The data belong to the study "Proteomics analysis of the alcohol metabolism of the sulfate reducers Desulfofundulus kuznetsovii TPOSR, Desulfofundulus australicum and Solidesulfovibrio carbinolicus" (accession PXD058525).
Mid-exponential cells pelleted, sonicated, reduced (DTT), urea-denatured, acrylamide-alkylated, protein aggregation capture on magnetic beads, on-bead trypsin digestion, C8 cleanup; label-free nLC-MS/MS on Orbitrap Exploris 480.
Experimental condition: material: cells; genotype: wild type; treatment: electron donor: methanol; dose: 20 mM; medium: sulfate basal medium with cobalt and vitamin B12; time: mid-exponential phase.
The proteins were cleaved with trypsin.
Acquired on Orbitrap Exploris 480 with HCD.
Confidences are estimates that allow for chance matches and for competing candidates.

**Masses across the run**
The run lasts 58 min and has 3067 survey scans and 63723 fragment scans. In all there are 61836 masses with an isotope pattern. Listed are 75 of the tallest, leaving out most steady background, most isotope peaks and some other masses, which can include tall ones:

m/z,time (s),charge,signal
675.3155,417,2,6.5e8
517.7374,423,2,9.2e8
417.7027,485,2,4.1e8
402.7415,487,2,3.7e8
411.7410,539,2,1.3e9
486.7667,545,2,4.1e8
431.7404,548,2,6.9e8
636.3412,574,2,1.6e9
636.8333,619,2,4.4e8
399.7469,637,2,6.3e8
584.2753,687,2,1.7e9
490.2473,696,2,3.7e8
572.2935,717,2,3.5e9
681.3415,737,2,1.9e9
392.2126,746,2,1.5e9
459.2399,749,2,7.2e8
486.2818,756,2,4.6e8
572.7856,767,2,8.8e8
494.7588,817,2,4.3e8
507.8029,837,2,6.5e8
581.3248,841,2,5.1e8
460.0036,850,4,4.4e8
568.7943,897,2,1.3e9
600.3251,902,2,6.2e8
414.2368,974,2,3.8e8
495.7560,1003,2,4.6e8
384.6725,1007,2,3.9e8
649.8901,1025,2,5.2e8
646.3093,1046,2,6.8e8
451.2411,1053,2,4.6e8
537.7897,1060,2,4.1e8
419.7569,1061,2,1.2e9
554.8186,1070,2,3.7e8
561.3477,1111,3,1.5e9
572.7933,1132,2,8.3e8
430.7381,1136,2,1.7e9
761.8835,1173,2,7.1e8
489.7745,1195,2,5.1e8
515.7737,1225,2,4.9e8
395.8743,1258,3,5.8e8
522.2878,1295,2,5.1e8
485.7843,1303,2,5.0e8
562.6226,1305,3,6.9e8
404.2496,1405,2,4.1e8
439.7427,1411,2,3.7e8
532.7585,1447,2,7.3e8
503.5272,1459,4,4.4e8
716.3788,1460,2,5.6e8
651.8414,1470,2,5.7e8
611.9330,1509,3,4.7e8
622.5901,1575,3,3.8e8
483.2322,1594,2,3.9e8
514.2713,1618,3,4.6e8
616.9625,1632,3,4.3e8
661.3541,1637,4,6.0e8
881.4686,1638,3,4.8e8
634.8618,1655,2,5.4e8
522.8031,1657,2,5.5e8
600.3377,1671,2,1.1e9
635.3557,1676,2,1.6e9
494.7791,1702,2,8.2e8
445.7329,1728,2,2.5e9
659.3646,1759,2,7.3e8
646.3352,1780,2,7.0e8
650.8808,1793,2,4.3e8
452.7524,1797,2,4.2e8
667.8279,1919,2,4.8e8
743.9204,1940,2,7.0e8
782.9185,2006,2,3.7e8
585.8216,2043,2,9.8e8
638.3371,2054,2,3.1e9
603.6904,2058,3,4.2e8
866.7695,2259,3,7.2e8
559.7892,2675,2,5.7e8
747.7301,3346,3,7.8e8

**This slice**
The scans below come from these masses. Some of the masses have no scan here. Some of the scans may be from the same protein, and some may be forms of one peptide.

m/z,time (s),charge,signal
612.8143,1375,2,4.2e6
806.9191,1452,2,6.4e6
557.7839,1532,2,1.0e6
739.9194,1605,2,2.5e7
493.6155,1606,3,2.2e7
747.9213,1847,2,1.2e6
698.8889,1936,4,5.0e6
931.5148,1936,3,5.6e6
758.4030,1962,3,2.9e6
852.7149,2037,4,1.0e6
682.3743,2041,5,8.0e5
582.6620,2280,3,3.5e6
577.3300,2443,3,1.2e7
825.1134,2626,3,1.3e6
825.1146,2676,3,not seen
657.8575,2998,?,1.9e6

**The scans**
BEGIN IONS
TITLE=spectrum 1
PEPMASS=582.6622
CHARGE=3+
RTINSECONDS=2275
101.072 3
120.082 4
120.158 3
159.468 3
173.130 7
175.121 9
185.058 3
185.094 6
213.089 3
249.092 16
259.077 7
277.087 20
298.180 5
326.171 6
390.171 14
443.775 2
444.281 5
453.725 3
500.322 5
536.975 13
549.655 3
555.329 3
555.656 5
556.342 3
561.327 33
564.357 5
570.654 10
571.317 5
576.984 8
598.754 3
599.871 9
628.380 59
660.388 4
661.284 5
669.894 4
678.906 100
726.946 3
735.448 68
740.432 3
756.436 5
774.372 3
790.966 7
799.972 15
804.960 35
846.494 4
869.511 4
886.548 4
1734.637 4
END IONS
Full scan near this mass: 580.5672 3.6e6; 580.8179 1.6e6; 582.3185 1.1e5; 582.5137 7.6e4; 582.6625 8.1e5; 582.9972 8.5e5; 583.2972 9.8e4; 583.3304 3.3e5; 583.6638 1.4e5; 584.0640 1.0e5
Candidates, best first: {"M[Oxidation]ELTGAQILLESLRR": "99%"}
Ion assignments:
- imm Q, 101.07
- y1, 175.12
- b2-CH4SO, 213.09
- a2, 249.09
- b2-H2O, 259.08
- b2, 277.09
- b3-CH4SO, 326.17
- b3, 390.17
- y7++, 443.78
- y8++, 500.32
- parent-CH4SO+++, 561.33
- y9++, 564.36
- parent-NH3+++, 576.98
- y10++, 599.87
- y11++, 628.38
- y5, 660.39
- y12-H2O++, 669.89
- y12++, 678.91
- y13-NH3++, 726.95
- y13++, 735.45
- y6-NH3, 756.44
- y14-H2O++, 790.97
- y14++, 799.97
- y7-NH3, 869.51
- y7, 886.55

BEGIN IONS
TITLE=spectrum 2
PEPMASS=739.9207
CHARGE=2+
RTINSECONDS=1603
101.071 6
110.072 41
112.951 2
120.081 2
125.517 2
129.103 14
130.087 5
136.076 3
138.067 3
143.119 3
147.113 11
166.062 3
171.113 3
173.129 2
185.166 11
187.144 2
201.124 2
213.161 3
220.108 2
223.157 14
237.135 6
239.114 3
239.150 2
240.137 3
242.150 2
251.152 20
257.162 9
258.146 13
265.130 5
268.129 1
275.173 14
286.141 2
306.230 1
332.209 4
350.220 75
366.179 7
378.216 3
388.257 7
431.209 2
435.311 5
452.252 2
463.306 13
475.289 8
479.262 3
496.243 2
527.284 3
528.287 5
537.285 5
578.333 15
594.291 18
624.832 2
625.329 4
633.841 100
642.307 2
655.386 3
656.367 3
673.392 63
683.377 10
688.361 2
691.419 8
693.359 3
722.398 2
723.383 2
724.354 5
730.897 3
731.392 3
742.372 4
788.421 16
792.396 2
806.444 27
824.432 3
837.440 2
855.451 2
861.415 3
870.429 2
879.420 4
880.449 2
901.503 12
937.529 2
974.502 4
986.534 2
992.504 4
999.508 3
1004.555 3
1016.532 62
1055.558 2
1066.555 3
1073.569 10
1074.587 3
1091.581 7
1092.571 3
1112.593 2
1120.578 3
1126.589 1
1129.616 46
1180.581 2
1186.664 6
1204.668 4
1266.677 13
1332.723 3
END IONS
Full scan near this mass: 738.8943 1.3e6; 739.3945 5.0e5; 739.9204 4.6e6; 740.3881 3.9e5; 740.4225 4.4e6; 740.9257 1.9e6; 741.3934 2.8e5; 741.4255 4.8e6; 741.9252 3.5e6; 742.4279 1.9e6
Candidates, best first: {"IVHIDIDPTSIQK": "99%"}
Ion assignments:
- imm Q, 101.07
- imm H, 110.07
- y1-H2O, 129.10
- y1-NH3, 130.09
- y1, 147.11
- SI-CO internal, 173.13
- a2, 185.17
- SI internal, 201.12
- b2, 213.16
- HI-CO internal, 223.16
- VH internal, 237.14
- IQ internal, 242.15
- HI internal, 251.15
- y2-H2O, 257.16
- y2-NH3, 258.15
- PTS-H2O internal, 268.13
- y2, 275.17
- PTS internal, 286.14
- b3-H2O, 332.21
- b3, 350.22
- HID internal, 366.18
- y3, 388.26
- a4, 435.31
- b8++, 452.25
- b4, 463.31
- y4, 475.29
- HIDI internal, 479.26
- PTSIQ internal, 527.28
- b10-H2O++, 537.29
- b5, 578.33
- y11-H2O++, 624.83
- y11-NH3++, 625.33
- y11++, 633.84
- y6-H2O, 655.39
- y6-NH3, 656.37
- y6, 673.39
- y12++, 683.38
- b6, 691.42
- y7, 788.42
- b7, 806.44
- y8, 901.50
- b9-H2O, 986.53
- y9-NH3, 999.51
- b9, 1004.56
- y9, 1016.53
- b10-H2O, 1073.57
- b10, 1091.58
- y10-NH3, 1112.59
- y10, 1129.62
- b11-H2O, 1186.66
- b11, 1204.67
- y11, 1266.68
- b12, 1332.72

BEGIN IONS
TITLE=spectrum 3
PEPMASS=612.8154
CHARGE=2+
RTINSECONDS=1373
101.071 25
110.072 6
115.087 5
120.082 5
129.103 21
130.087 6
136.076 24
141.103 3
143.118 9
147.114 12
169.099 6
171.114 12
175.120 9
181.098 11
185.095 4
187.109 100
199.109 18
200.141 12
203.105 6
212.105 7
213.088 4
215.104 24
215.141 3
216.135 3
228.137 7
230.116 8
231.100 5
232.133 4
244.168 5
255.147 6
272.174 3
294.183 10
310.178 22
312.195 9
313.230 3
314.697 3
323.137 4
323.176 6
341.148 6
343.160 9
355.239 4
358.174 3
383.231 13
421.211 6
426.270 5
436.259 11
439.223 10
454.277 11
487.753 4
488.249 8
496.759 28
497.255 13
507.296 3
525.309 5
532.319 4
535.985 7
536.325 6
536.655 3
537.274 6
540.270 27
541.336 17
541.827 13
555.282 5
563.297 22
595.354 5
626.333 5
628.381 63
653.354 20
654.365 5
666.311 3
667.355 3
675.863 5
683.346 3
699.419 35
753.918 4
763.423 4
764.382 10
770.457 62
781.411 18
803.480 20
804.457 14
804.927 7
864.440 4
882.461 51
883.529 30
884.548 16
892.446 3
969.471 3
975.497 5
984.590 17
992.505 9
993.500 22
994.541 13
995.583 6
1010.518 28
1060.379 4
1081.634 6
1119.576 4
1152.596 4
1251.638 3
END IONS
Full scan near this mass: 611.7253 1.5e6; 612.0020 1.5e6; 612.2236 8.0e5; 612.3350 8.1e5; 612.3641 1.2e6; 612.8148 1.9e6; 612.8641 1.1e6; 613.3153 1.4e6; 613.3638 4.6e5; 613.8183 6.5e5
Candidates, best first: {"DVQTQLTEYK": "99%"}
Ion assignments:
- imm Q, 101.07
- y1-H2O, 129.10
- y1-NH3, 130.09
- imm Y, 136.08
- y1, 147.11
- a2, 187.11
- b2, 215.10
- y2, 310.18
- b3, 343.16
- QTQ internal, 358.17
- y3-H2O, 421.21
- y3, 439.22
- y8-H2O++, 496.76
- y8-NH3++, 497.26
- y4, 540.27
- y5, 653.35
- y6-NH3, 764.38
- y6, 781.41
- y7, 882.46
- y8-H2O, 992.51
- y8-NH3, 993.50
- y8, 1010.52
Likely interfering peptide: AAPTLAAPTVVGR (2+), giving y1 175.12, b6 525.31, y6 628.38, y7 699.42, y8 770.46, y10 984.59

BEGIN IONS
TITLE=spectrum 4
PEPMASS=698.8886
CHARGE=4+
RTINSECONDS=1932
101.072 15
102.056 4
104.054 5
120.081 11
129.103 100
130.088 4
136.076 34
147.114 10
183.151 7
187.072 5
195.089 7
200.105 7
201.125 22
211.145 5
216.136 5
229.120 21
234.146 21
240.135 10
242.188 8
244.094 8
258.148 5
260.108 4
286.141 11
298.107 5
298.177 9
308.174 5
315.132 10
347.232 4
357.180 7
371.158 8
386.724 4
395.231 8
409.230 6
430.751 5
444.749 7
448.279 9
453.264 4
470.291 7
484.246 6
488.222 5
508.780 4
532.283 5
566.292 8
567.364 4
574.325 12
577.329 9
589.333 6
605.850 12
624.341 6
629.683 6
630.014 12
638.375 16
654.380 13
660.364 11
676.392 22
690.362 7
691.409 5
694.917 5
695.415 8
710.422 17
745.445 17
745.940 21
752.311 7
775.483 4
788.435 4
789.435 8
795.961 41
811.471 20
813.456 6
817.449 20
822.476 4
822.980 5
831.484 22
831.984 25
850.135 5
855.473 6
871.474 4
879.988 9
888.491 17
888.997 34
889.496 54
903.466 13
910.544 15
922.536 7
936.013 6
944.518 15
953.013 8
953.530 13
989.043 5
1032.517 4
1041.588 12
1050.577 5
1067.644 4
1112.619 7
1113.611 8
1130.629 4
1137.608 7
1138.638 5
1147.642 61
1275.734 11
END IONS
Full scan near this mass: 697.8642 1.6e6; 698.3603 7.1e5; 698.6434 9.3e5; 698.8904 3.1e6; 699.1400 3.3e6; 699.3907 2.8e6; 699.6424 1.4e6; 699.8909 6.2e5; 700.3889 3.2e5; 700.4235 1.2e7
Candidates, best first: {"VEKPLSYAQDATTIKPQFVVETISK": "99%"}
Ion assignments:
- imm Q, 101.07
- imm E, 102.06
- imm F, 120.08
- y1-H2O, 129.10
- y1-NH3, 130.09
- imm Y, 136.08
- y1, 147.11
- PL-CO internal, 183.15
- AQ internal, 200.11
- a2, 201.13
- PL internal, 211.15
- y2-H2O, 216.14
- b2, 229.12
- y2, 234.15
- EK-H2O internal, 240.14
- IK internal, 242.19
- QD internal, 244.09
- EK internal, 258.15
- PLS internal, 298.18
- AQD internal, 315.13
- y3, 347.23
- b7++, 409.23
- b8++, 444.75
- y4, 448.28
- b9++, 508.78
- PLSYA internal, 532.28
- b10++, 566.29
- y10++, 574.33
- y5, 577.33
- b17+++, 624.34
- y11++, 638.38
- b6, 654.38
- y6, 676.39
- y12++, 694.92
- y12++ M+1, 695.42
- y13++, 745.45
- y13++ M+1, 745.94
- y14++, 795.96
- b7, 817.45
- y15-H2O++, 822.48
- y15-NH3++, 822.98
- y15++, 831.48
- y15++ M+1, 831.98
- y23+++, 855.47
- b8-NH3, 871.47
- y16-H2O++, 879.99
- b8, 888.49
- y16++, 889.00
- y16++ M+1, 889.50
- y8, 922.54
- b17++, 936.01
- y17-NH3++, 944.52
- y17++, 953.01
- y9, 1050.58
- y20++, 1113.61
- y10-NH3, 1130.63
- y10, 1147.64
- y11, 1275.73
Likely interfering peptide: ADVAMVTPDLPLR (2+), giving b2 187.07, b3 286.14, b4 357.18, b5 488.22, y6 710.42, y7 811.47, y8 910.54, y9 1041.59, y10 1112.62

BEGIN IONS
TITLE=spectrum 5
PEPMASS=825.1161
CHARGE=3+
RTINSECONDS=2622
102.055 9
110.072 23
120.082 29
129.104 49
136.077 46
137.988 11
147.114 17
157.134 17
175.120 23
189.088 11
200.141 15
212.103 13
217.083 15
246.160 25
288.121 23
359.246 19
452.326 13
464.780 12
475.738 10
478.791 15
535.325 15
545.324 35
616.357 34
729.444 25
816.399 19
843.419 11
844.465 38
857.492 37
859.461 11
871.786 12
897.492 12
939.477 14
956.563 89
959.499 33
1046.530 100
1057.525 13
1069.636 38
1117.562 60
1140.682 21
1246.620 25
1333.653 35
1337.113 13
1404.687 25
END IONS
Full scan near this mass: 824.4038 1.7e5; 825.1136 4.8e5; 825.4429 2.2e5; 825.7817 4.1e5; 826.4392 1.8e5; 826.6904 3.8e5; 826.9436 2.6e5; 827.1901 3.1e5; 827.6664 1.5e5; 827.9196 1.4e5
Candidates, best first: {"KPIIYAGGGVIASEASDDLAWLAR": "99%"}
Ion assignments:
- imm E, 102.06
- imm Y, 136.08
- y1, 175.12
- SE-CO internal, 189.09
- SE internal, 217.08
- y2, 246.16
- ASE internal, 288.12
- y3, 359.25
- b4, 452.33
- b11++, 535.33
- y4, 545.32
- y5, 616.36
- y6, 729.44
- y7, 844.47
- b9, 857.49
- b10, 956.56
- y8, 959.50
- y9, 1046.53
- b11, 1069.64
- y10, 1117.56
- b12, 1140.68
- y11, 1246.62
- y12, 1333.65
- y13, 1404.69

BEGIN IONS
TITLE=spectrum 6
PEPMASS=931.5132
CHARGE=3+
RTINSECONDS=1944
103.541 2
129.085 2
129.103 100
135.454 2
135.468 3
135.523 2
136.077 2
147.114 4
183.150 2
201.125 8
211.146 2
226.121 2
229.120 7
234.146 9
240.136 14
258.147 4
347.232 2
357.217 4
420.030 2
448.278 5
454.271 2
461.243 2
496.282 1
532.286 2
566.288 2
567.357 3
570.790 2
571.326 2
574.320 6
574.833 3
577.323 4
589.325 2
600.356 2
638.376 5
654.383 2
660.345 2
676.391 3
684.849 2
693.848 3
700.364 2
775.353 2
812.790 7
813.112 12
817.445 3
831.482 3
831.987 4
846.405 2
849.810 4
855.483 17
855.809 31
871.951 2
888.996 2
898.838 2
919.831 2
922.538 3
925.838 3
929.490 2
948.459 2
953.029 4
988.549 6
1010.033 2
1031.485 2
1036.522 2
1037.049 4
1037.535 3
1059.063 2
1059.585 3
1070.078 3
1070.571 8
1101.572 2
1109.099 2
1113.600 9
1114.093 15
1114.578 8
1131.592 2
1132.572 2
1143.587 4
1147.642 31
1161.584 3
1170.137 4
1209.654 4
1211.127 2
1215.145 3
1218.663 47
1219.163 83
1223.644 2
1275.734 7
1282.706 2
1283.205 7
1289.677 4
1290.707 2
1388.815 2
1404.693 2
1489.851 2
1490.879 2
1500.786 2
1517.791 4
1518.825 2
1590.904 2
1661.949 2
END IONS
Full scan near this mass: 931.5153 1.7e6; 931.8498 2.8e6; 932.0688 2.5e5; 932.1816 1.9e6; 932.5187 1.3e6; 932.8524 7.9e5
The same neutral mass as scan 4, at another charge and at about the same time. Shared peaks include scan 4's y10, y10++, y11, y11++, y15++, y16++, y17++ and y20++.
Candidates, best first: {"VEKPLSYAQDATTIKPQFVVETISK": "99%"}
Ion assignments:
- y1-H2O, 129.10
- imm Y, 136.08
- y1, 147.11
- a2, 201.13
- b2, 229.12
- y2, 234.15
- y3, 347.23
- b3, 357.22
- y4, 448.28
- b4, 454.27
- PLSY internal, 461.24
- b10++, 566.29
- b5, 567.36
- PQFVV internal, 571.33
- y10++, 574.32
- y5, 577.32
- y11++, 638.38
- b6, 654.38
- y6, 676.39
- b13-H2O++, 693.85
- b7, 817.45
- y15++, 831.48
- y15++ M+1, 831.99
- y16++, 889.00
- y8, 922.54
- parent-NH3+++, 925.84
- y17++, 953.03
- y18++, 988.55
- b19++, 1059.06
- y19++, 1070.08
- y19++ M+1, 1070.57
- y20++, 1113.60
- y20++ M+1, 1114.09
- b10, 1131.59
- y10, 1147.64
- y21++, 1170.14
- y22-H2O++, 1209.65
- b22-NH3++, 1215.15
- y22++, 1218.66
- y22++ M+1, 1219.16
- b22++, 1223.64
- y11, 1275.73
- y23++, 1282.71
- y23++ M+1, 1283.21
- y12, 1388.82
- b13, 1404.69
- y13, 1489.85
- b14-NH3, 1500.79
- b14, 1517.79
- y14, 1590.90
- y15, 1661.95

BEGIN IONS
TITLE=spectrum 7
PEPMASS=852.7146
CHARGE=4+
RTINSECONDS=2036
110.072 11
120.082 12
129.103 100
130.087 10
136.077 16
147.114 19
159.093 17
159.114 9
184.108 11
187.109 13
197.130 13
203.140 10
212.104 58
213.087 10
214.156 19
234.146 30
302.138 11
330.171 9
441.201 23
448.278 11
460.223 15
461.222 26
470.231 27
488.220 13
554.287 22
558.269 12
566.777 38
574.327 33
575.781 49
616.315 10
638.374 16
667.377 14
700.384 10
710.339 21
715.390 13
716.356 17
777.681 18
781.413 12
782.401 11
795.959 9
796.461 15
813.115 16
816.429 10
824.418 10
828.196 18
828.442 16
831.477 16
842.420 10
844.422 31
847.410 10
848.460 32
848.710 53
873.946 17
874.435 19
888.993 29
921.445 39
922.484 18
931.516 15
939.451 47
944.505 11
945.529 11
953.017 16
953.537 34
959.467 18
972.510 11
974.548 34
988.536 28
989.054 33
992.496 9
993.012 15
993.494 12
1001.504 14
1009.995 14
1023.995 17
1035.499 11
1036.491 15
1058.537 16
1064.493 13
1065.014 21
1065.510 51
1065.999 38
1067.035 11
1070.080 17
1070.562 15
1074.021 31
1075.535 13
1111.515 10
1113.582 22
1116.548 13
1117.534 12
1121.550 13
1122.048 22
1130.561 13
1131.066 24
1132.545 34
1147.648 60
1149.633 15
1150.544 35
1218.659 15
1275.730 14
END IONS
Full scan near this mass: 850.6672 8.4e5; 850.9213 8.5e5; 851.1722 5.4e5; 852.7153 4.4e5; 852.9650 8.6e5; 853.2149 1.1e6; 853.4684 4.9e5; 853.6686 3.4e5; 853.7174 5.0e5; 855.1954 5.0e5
Relative to scan 4, this peptide measures about 615.30 Da heavier. The peaks in common include scan 4's y10, y10++, y11, y11++, y14++, y15++, y16++ and y17++. Shifted by that mass, divided by the ion's charge: that scan's b2 to 844.42 (b7 here), b9++ to 816.43 (b14++ here), b10++ to 873.95 (b15++ here).
Candidates, best first: {"VSDWKVEKPLSYAQDATTIKPQFVVETISK": "99%"}
Ion assignments:
- imm F, 120.08
- y1-H2O, 129.10
- y1-NH3, 130.09
- imm Y, 136.08
- y1, 147.11
- imm W, 159.09
- a2, 159.11
- b2, 187.11
- y2, 234.15
- b3, 302.14
- y4, 448.28
- a4, 460.22
- b4, 488.22
- y10++, 574.33
- b5, 616.32
- y11++, 638.37
- b6, 715.39
- y14++, 795.96
- y14++ M+1, 796.46
- b14++, 816.43
- y15++, 831.48
- b7, 844.42
- parent-NH3++++, 848.46
- parent-NH3++++ M+1, 848.71
- b15++, 873.95
- y16++, 888.99
- y25+++, 931.52
- b25+++, 944.51
- y17++, 953.02
- b8, 972.51
- y18++, 988.54
- b18-H2O++, 1001.50
- b19-NH3++, 1058.54
- b19++, 1067.04
- y19++, 1070.08
- y20++, 1113.58
- y10, 1147.65
- y22++, 1218.66
- y11, 1275.73

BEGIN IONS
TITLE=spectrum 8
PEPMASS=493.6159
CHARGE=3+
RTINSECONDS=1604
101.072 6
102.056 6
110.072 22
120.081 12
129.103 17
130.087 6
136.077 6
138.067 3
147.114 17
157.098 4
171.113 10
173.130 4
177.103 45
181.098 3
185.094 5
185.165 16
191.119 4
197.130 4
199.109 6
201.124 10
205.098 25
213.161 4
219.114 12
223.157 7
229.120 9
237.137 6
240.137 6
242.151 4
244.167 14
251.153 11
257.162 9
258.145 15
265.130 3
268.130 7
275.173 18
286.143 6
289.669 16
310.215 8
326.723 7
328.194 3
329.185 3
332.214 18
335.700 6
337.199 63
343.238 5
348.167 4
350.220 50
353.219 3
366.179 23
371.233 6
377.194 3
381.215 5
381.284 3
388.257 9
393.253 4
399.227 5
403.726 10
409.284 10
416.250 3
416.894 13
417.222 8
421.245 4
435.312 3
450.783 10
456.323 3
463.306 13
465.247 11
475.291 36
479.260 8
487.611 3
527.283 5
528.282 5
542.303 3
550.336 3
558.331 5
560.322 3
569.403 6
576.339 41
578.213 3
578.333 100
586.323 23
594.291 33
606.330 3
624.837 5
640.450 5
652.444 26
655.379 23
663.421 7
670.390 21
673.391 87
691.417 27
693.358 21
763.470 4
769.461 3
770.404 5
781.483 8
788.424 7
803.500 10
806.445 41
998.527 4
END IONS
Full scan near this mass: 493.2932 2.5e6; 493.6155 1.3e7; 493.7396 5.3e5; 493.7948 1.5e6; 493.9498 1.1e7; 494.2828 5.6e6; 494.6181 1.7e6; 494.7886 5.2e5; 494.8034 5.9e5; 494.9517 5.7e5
Same neutral mass as scan 2, in a different charge state and at about the same time. Recurring here: that scan's b6, b7, y1, y2, y3, y4, y6 and y7.
Candidates, best first: {"IVHIDIDPTSIQK": "99%"}
Ion assignments:
- imm Q, 101.07
- imm H, 110.07
- y1-H2O, 129.10
- y1-NH3, 130.09
- y1, 147.11
- PT-CO internal, 171.11
- SI-CO internal, 173.13
- PT-H2O internal, 181.10
- a2, 185.17
- PT internal, 199.11
- SI internal, 201.12
- b2, 213.16
- HI-CO internal, 223.16
- ID internal, 229.12
- VH internal, 237.14
- IQ internal, 242.15
- HI internal, 251.15
- y2-H2O, 257.16
- y2-NH3, 258.15
- PTS-H2O internal, 268.13
- y2, 275.17
- PTS internal, 286.14
- b5++, 289.67
- y6-H2O++, 328.19
- SIQ internal, 329.19
- b3-H2O, 332.21
- y6++, 337.20
- b3, 350.22
- HID internal, 366.18
- y3-NH3, 371.23
- y3, 388.26
- PTSI internal, 399.23
- b7++, 403.73
- a4, 435.31
- b4, 463.31
- VHID internal, 465.25
- y4, 475.29
- parent-H2O+++, 487.61
- PTSIQ internal, 527.28
- a5, 550.34
- y5-H2O, 558.33
- b5-H2O, 560.32
- y5, 576.34
- b5, 578.33
- y11-H2O++, 624.84
- y6-H2O, 655.38
- a6, 663.42
- y6, 673.39
- b6, 691.42
- y7-H2O, 770.40
- y7, 788.42
- b7, 806.45
- y9-H2O, 998.53

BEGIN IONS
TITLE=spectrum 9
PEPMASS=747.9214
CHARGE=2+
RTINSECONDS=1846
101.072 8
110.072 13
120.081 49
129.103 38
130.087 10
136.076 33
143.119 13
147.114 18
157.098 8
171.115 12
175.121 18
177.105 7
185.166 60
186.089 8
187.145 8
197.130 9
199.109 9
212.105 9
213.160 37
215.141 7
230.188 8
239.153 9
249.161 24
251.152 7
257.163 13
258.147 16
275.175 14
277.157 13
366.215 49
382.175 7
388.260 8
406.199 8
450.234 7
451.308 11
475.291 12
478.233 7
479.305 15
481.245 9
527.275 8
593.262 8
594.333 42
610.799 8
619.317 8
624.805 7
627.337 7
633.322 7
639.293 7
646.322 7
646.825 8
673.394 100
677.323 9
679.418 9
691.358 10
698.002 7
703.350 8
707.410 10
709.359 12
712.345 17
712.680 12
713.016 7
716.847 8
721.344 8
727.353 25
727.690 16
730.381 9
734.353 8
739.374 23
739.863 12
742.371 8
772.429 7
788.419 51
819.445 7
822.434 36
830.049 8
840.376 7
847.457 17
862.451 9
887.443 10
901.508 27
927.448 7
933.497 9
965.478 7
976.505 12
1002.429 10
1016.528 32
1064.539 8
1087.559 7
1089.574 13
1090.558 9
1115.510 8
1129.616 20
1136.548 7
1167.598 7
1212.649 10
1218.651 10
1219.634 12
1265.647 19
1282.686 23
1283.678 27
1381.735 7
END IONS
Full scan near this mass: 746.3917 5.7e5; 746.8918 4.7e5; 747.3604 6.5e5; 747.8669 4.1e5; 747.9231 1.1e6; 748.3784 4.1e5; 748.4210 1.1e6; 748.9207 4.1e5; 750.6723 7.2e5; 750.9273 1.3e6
Against scan 2, the neutral mass is about 16.00 Da heavier. The peaks in common include scan 2's y2, y3, y4, y6, y7, y8, y9 and y10. Moved by the same mass: scan 2's b3 to 366.22, b4 to 479.31, b5 to 594.33, b6 to 707.41, b7 to 822.43.
Candidates, best first: {"IVH[Oxidation]IDIDPTSIQK": "90%"}
Ion assignments:
- imm Q, 101.07
- imm H, 110.07
- y1-H2O, 129.10
- y1-NH3, 130.09
- y1, 147.11
- PT-CO internal, 171.12
- a2, 185.17
- PT internal, 199.11
- b2, 213.16
- y2-H2O, 257.16
- y2-NH3, 258.15
- y2, 275.18
- b3, 366.22
- H[Oxidation]ID internal, 382.18
- y3, 388.26
- a4, 451.31
- y4, 475.29
- b4, 479.31
- VH[Oxidation]ID internal, 481.25
- b5, 594.33
- y11-NH3++, 633.32
- y6, 673.39
- a6, 679.42
- y12++, 691.36
- b6, 707.41
- y7, 788.42
- b7, 822.43
- y8, 901.51
- y9, 1016.53
- b10-H2O, 1089.57
- y10, 1129.62
- y11-NH3, 1265.65
- y11, 1282.69
- y11 M+1, 1283.68
- y12, 1381.74

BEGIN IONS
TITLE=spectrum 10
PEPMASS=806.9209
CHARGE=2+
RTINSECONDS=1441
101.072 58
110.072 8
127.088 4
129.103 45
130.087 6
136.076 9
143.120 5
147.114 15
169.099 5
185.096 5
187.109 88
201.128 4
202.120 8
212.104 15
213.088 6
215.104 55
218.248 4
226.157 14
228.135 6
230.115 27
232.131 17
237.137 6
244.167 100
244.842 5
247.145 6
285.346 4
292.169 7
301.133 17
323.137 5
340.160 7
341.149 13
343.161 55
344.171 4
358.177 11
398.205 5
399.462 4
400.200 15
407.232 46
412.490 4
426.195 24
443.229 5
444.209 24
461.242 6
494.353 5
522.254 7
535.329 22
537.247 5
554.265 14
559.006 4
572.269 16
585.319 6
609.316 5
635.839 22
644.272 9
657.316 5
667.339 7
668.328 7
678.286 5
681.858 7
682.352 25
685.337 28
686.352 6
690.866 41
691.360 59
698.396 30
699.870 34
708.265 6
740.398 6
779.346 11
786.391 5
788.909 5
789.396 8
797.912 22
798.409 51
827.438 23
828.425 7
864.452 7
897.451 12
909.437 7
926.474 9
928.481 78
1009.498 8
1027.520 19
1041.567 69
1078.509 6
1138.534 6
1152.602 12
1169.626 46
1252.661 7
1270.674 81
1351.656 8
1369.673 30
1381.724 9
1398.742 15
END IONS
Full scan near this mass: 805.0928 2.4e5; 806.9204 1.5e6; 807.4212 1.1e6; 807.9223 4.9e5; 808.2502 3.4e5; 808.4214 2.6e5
Relative to scan 3, this peptide measures about 388.21 Da heavier. The peaks in common include that scan's b2, b3 and y1. Moved by the same mass: that scan's y2 to 698.40 (y5 here), y3 to 827.44 (y6 here), y4 to 928.48 (y7 here), y5 to 1041.57 (y8 here), y6 to 1169.63 (y9 here).
Candidates, best first: {"DVQTQLTEYKYPK": "99%"}
Ion assignments:
- imm Q, 101.07
- y1-H2O, 129.10
- y1-NH3, 130.09
- imm Y, 136.08
- y1, 147.11
- a2, 187.11
- QT-CO internal, 202.12
- QT-H2O internal, 212.10
- b2, 215.10
- y2-H2O, 226.16
- VQ internal, 228.14
- QT internal, 230.12
- y2, 244.17
- YK internal, 292.17
- b3, 343.16
- y3, 407.23
- b4-H2O, 426.20
- b4, 444.21
- y4, 535.33
- b5-H2O, 554.27
- b5, 572.27
- y9++, 585.32
- y10++, 635.84
- b6-H2O, 667.34
- b6-NH3, 668.33
- b11++, 685.34
- y11-H2O++, 690.87
- y11-NH3++, 691.36
- y5, 698.40
- y11++, 699.87
- y12-H2O++, 740.40
- b7, 786.39
- parent-H2O++, 797.91
- parent-NH3++, 798.41
- y6, 827.44
- b8-H2O, 897.45
- y7, 928.48
- y8, 1041.57
- b9, 1078.51
- y9-NH3, 1152.60
- y9, 1169.63
- y10-H2O, 1252.66
- y10, 1270.67
- b11-H2O, 1351.66
- b11, 1369.67
- y11-NH3, 1381.72
- y11, 1398.74

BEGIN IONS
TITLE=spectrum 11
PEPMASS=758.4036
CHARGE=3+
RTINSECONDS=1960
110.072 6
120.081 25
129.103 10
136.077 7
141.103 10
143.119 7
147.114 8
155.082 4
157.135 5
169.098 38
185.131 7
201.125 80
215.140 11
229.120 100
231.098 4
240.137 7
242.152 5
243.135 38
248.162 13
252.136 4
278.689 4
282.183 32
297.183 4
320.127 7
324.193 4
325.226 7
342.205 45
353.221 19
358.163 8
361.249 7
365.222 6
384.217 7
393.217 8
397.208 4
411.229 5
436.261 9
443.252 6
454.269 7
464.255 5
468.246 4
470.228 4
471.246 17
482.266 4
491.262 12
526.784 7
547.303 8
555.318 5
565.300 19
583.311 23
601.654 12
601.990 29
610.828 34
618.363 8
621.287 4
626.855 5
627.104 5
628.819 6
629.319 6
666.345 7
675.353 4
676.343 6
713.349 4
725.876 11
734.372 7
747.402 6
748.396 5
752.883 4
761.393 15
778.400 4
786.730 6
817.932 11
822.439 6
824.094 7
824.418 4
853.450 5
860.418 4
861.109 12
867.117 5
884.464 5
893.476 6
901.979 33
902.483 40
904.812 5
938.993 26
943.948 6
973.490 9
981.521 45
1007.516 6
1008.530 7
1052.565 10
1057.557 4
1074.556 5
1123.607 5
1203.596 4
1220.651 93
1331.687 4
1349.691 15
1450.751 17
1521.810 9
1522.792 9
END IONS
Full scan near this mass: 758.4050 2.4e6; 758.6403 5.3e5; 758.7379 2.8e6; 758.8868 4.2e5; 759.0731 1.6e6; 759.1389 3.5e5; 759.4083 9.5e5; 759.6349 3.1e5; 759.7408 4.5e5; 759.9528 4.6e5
Candidates, best first: {"DILEPALATEPAAPHEAWITK": "99%"}
Ion assignments:
- imm H, 110.07
- y1-H2O, 129.10
- PA-CO internal, 141.10
- y1, 147.11
- AL-CO internal, 157.14
- PA internal, 169.10
- AL internal, 185.13
- a2, 201.13
- IT internal, 215.14
- b2, 229.12
- TE internal, 231.10
- PAA internal, 240.14
- LE internal, 243.14
- y2, 248.16
- PAL internal, 282.18
- b3-H2O, 324.19
- b3, 342.21
- PALA internal, 353.22
- y3, 361.25
- LEPA internal, 411.23
- a4, 443.25
- PALAT internal, 454.27
- b4, 471.25
- y8-H2O++, 482.27
- y8++, 491.26
- y9++, 526.78
- PALATE internal, 583.31
- y11++, 610.83
- y5, 618.36
- y12-H2O++, 666.35
- y12++, 675.35
- y13++, 725.88
- y6, 747.40
- y14-NH3++, 752.88
- y14++, 761.39
- y15++, 817.93
- y16++, 853.45
- y7, 884.46
- y17-NH3++, 893.48
- y17++, 901.98
- y17++ M+1, 902.48
- y8, 981.52
- y9, 1052.57
- y10, 1123.61
- y11, 1220.65
- y12-H2O, 1331.69
- y12, 1349.69
- y13, 1450.75

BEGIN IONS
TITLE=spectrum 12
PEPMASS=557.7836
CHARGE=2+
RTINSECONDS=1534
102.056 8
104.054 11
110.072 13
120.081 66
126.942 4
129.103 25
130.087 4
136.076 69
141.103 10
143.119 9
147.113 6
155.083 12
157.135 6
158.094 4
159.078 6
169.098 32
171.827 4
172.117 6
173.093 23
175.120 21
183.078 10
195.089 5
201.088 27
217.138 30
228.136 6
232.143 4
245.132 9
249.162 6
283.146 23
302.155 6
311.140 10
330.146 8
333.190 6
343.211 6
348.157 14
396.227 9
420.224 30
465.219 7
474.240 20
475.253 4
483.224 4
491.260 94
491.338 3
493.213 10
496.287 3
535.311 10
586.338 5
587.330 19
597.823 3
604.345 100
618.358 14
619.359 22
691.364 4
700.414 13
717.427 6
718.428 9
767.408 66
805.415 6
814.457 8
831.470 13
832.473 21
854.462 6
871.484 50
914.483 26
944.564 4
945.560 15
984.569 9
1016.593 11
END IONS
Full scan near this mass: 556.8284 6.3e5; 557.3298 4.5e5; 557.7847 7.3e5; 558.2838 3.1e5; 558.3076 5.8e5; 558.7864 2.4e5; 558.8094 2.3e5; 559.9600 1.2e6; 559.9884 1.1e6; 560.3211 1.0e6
Candidates, best first: {"EAFYLASTGR": "95%", "EAFYIASTGR": "5%"}
Ion assignments, taking the likeliest candidate:
- a1, 102.06
- imm F, 120.08
- imm Y, 136.08
- y1-NH3, 158.09
- AS internal, 159.08
- a2, 173.09
- y1, 175.12
- b2-H2O, 183.08
- b2, 201.09
- y2, 232.14
- FY-CO internal, 283.15
- FY internal, 311.14
- b3-H2O, 330.15
- y3, 333.19
- b3, 348.16
- y4, 420.22
- y5, 491.26
- b4-H2O, 493.21
- y6-H2O, 586.34
- y6, 604.35
- y7, 767.41
- y8, 914.48

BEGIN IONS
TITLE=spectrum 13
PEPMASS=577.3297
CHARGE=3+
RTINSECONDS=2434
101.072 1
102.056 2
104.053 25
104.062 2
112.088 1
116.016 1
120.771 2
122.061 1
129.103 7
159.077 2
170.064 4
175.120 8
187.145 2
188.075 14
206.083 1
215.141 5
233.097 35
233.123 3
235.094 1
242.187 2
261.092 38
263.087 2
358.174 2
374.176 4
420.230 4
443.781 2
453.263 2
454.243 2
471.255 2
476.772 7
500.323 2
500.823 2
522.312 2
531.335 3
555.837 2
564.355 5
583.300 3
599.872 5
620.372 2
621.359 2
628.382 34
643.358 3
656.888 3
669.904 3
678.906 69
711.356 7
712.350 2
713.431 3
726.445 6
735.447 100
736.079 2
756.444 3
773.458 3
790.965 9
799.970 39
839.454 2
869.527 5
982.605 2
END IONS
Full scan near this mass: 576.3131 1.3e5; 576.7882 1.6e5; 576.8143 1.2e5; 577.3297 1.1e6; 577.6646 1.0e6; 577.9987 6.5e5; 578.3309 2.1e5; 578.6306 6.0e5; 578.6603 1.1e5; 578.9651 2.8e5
Relative to scan 1, the neutral mass is about 16.00 Da lighter. Recurring here: that scan's y7++, y8++, y9++, y10++, y11++, y12++, y13++ and y14++. Moved by the same mass: scan 1's b2 to 261.09, b3 to 374.18.
Candidates, best first: {"MELTGAQILLESLRR": "99%"}
Ion assignments:
- imm Q, 101.07
- imm E, 102.06
- imm M, 104.05
- imm R-NH3, 112.09
- TG internal, 159.08
- y1, 175.12
- LT-CO internal, 187.15
- LT internal, 215.14
- a2, 233.10
- b2, 261.09
- TGAQ internal, 358.17
- b3, 374.18
- y7++, 443.78
- y8++, 500.32
- y8++ M+1, 500.82
- y4, 531.34
- y9-NH3++, 555.84
- y9++, 564.36
- y10++, 599.87
- y11++, 628.38
- y5-NH3, 643.36
- y12-H2O++, 669.90
- y12++, 678.91
- y13-H2O++, 726.45
- y13++, 735.45
- y6-NH3, 756.44
- y6, 773.46
- y14-H2O++, 790.97
- y14++, 799.97
- y7-NH3, 869.53
- y8-NH3, 982.61

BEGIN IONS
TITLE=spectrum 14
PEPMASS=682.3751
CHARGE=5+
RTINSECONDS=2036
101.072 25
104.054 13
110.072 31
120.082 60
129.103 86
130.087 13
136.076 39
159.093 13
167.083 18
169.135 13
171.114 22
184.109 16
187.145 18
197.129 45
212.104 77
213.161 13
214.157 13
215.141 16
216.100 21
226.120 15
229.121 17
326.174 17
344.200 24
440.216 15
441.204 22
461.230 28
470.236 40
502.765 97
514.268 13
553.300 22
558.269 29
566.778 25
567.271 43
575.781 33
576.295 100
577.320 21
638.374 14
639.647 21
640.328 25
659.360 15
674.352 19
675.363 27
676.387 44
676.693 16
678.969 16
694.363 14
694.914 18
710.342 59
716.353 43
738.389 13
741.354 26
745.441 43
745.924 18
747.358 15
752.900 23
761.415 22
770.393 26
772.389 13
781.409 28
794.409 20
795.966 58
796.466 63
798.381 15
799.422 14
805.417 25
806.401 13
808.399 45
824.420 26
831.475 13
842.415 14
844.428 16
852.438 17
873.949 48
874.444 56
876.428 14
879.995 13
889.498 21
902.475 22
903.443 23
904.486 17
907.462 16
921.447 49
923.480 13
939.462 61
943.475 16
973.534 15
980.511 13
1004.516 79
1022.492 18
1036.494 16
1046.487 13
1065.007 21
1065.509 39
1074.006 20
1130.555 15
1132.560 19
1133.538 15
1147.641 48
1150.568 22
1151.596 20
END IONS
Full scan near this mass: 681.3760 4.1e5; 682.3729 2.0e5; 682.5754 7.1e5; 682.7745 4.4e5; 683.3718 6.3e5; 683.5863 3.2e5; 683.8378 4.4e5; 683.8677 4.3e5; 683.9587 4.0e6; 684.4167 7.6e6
Same neutral mass as scan 7, at another charge and at about the same time. Shared peaks include scan 7's b7, b15++, y10, y11++, y14++ and y15++.
Candidates, best first: {"VSDWKVEKPLSYAQDATTIKPQFVVETISK": "90%"}
Ion assignments:
- imm Q, 101.07
- imm F, 120.08
- y1-H2O, 129.10
- y1-NH3, 130.09
- imm Y, 136.08
- imm W, 159.09
- y5, 577.32
- y11++, 638.37
- b17+++, 640.33
- y18+++, 659.36
- y6, 676.39
- parent-NH3^5, 678.97
- y12++, 694.91
- y13++, 745.44
- y14++, 795.97
- y14++ M+1, 796.47
- y15++, 831.48
- b7, 844.43
- b15++, 873.95
- b15++ M+1, 874.44
- y16-H2O++, 880.00
- y10, 1147.64

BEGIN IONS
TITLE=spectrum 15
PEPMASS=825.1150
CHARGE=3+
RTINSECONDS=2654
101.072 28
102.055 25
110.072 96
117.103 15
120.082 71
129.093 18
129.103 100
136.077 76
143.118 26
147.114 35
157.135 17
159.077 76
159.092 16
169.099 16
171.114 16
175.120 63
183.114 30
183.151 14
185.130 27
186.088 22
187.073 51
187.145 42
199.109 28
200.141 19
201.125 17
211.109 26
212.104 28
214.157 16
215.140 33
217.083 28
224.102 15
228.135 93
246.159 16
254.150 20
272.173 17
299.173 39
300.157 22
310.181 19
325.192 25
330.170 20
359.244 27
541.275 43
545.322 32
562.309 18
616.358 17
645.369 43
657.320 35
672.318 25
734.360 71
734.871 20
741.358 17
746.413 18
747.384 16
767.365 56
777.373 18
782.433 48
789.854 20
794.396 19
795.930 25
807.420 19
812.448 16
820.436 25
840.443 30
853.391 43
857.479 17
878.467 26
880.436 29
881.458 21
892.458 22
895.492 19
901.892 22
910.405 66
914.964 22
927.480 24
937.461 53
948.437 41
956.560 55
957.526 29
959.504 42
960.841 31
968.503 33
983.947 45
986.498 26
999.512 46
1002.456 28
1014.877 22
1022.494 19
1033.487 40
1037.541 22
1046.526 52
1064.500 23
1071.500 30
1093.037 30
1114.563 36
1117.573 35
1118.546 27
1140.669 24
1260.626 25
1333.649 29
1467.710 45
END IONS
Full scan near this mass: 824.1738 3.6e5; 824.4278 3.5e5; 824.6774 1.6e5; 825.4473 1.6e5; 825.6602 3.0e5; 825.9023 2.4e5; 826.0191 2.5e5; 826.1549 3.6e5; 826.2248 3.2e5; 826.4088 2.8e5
Same precursor as scan 5. The peaks in common include that scan's y2, y3, y4, y5, y8, y9, y10 and y12.
Candidates, best first: {"KPIIYAGGGVIASEASDDLAWLAR": "90%"}
Ion assignments:
- imm E, 102.06
- imm Y, 136.08
- imm W, 159.09
- y1, 175.12
- y2, 246.16
- y3, 359.24
- y4, 545.32
- y5, 616.36
- b9, 857.48
- b10, 956.56
- y8, 959.50
- y9, 1046.53
- b22++, 1114.56
- y10, 1117.57
- b12, 1140.67
- y12, 1333.65
Likely interfering peptide: TLATWADGADLPTLNYEPATHIFEMPPGDR (4+), giving b2 215.14, y5 541.28, y6 672.32, b10 1002.46, y13 1467.71

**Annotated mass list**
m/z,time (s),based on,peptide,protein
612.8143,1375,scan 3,DVQTQLTEYK,ilvB
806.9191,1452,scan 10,DVQTQLTEYKYPK,ilvB
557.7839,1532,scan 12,EAFYLASTGR,ilvB
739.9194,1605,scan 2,IVHIDIDPTSIQK,ilvB
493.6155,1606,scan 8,IVHIDIDPTSIQK,ilvB
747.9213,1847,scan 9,IVH[Oxidation]IDIDPTSIQK,ilvB
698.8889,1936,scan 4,VEKPLSYAQDATTIKPQFVVETISK,ilvB
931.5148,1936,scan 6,VEKPLSYAQDATTIKPQFVVETISK,ilvB
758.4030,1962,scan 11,DILEPALATEPAAPHEAWITK,ilvB
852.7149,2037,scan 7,VSDWKVEKPLSYAQDATTIKPQFVVETISK,ilvB
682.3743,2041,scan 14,VSDWKVEKPLSYAQDATTIKPQFVVETISK,ilvB
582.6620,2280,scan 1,M[Oxidation]ELTGAQILLESLRR,ilvB
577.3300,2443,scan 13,MELTGAQILLESLRR,ilvB
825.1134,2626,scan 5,KPIIYAGGGVIASEASDDLAWLAR,ilvB
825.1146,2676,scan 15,KPIIYAGGGVIASEASDDLAWLAR,ilvB
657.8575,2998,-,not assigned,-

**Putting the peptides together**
- Scans 1, 2, 3, 4, 5, 6, 7, 8, 9, 10, 11, 12, 13, 14 and 15: 9 peptides of Acetolactate synthase (ilvB, A0A4P6HKF5, Solidesulfovibrio carbinolicus). These scans cover residues 1-15, 142-151, 162-174, 204-227, 296-308 and 329-379 of its 562 residues.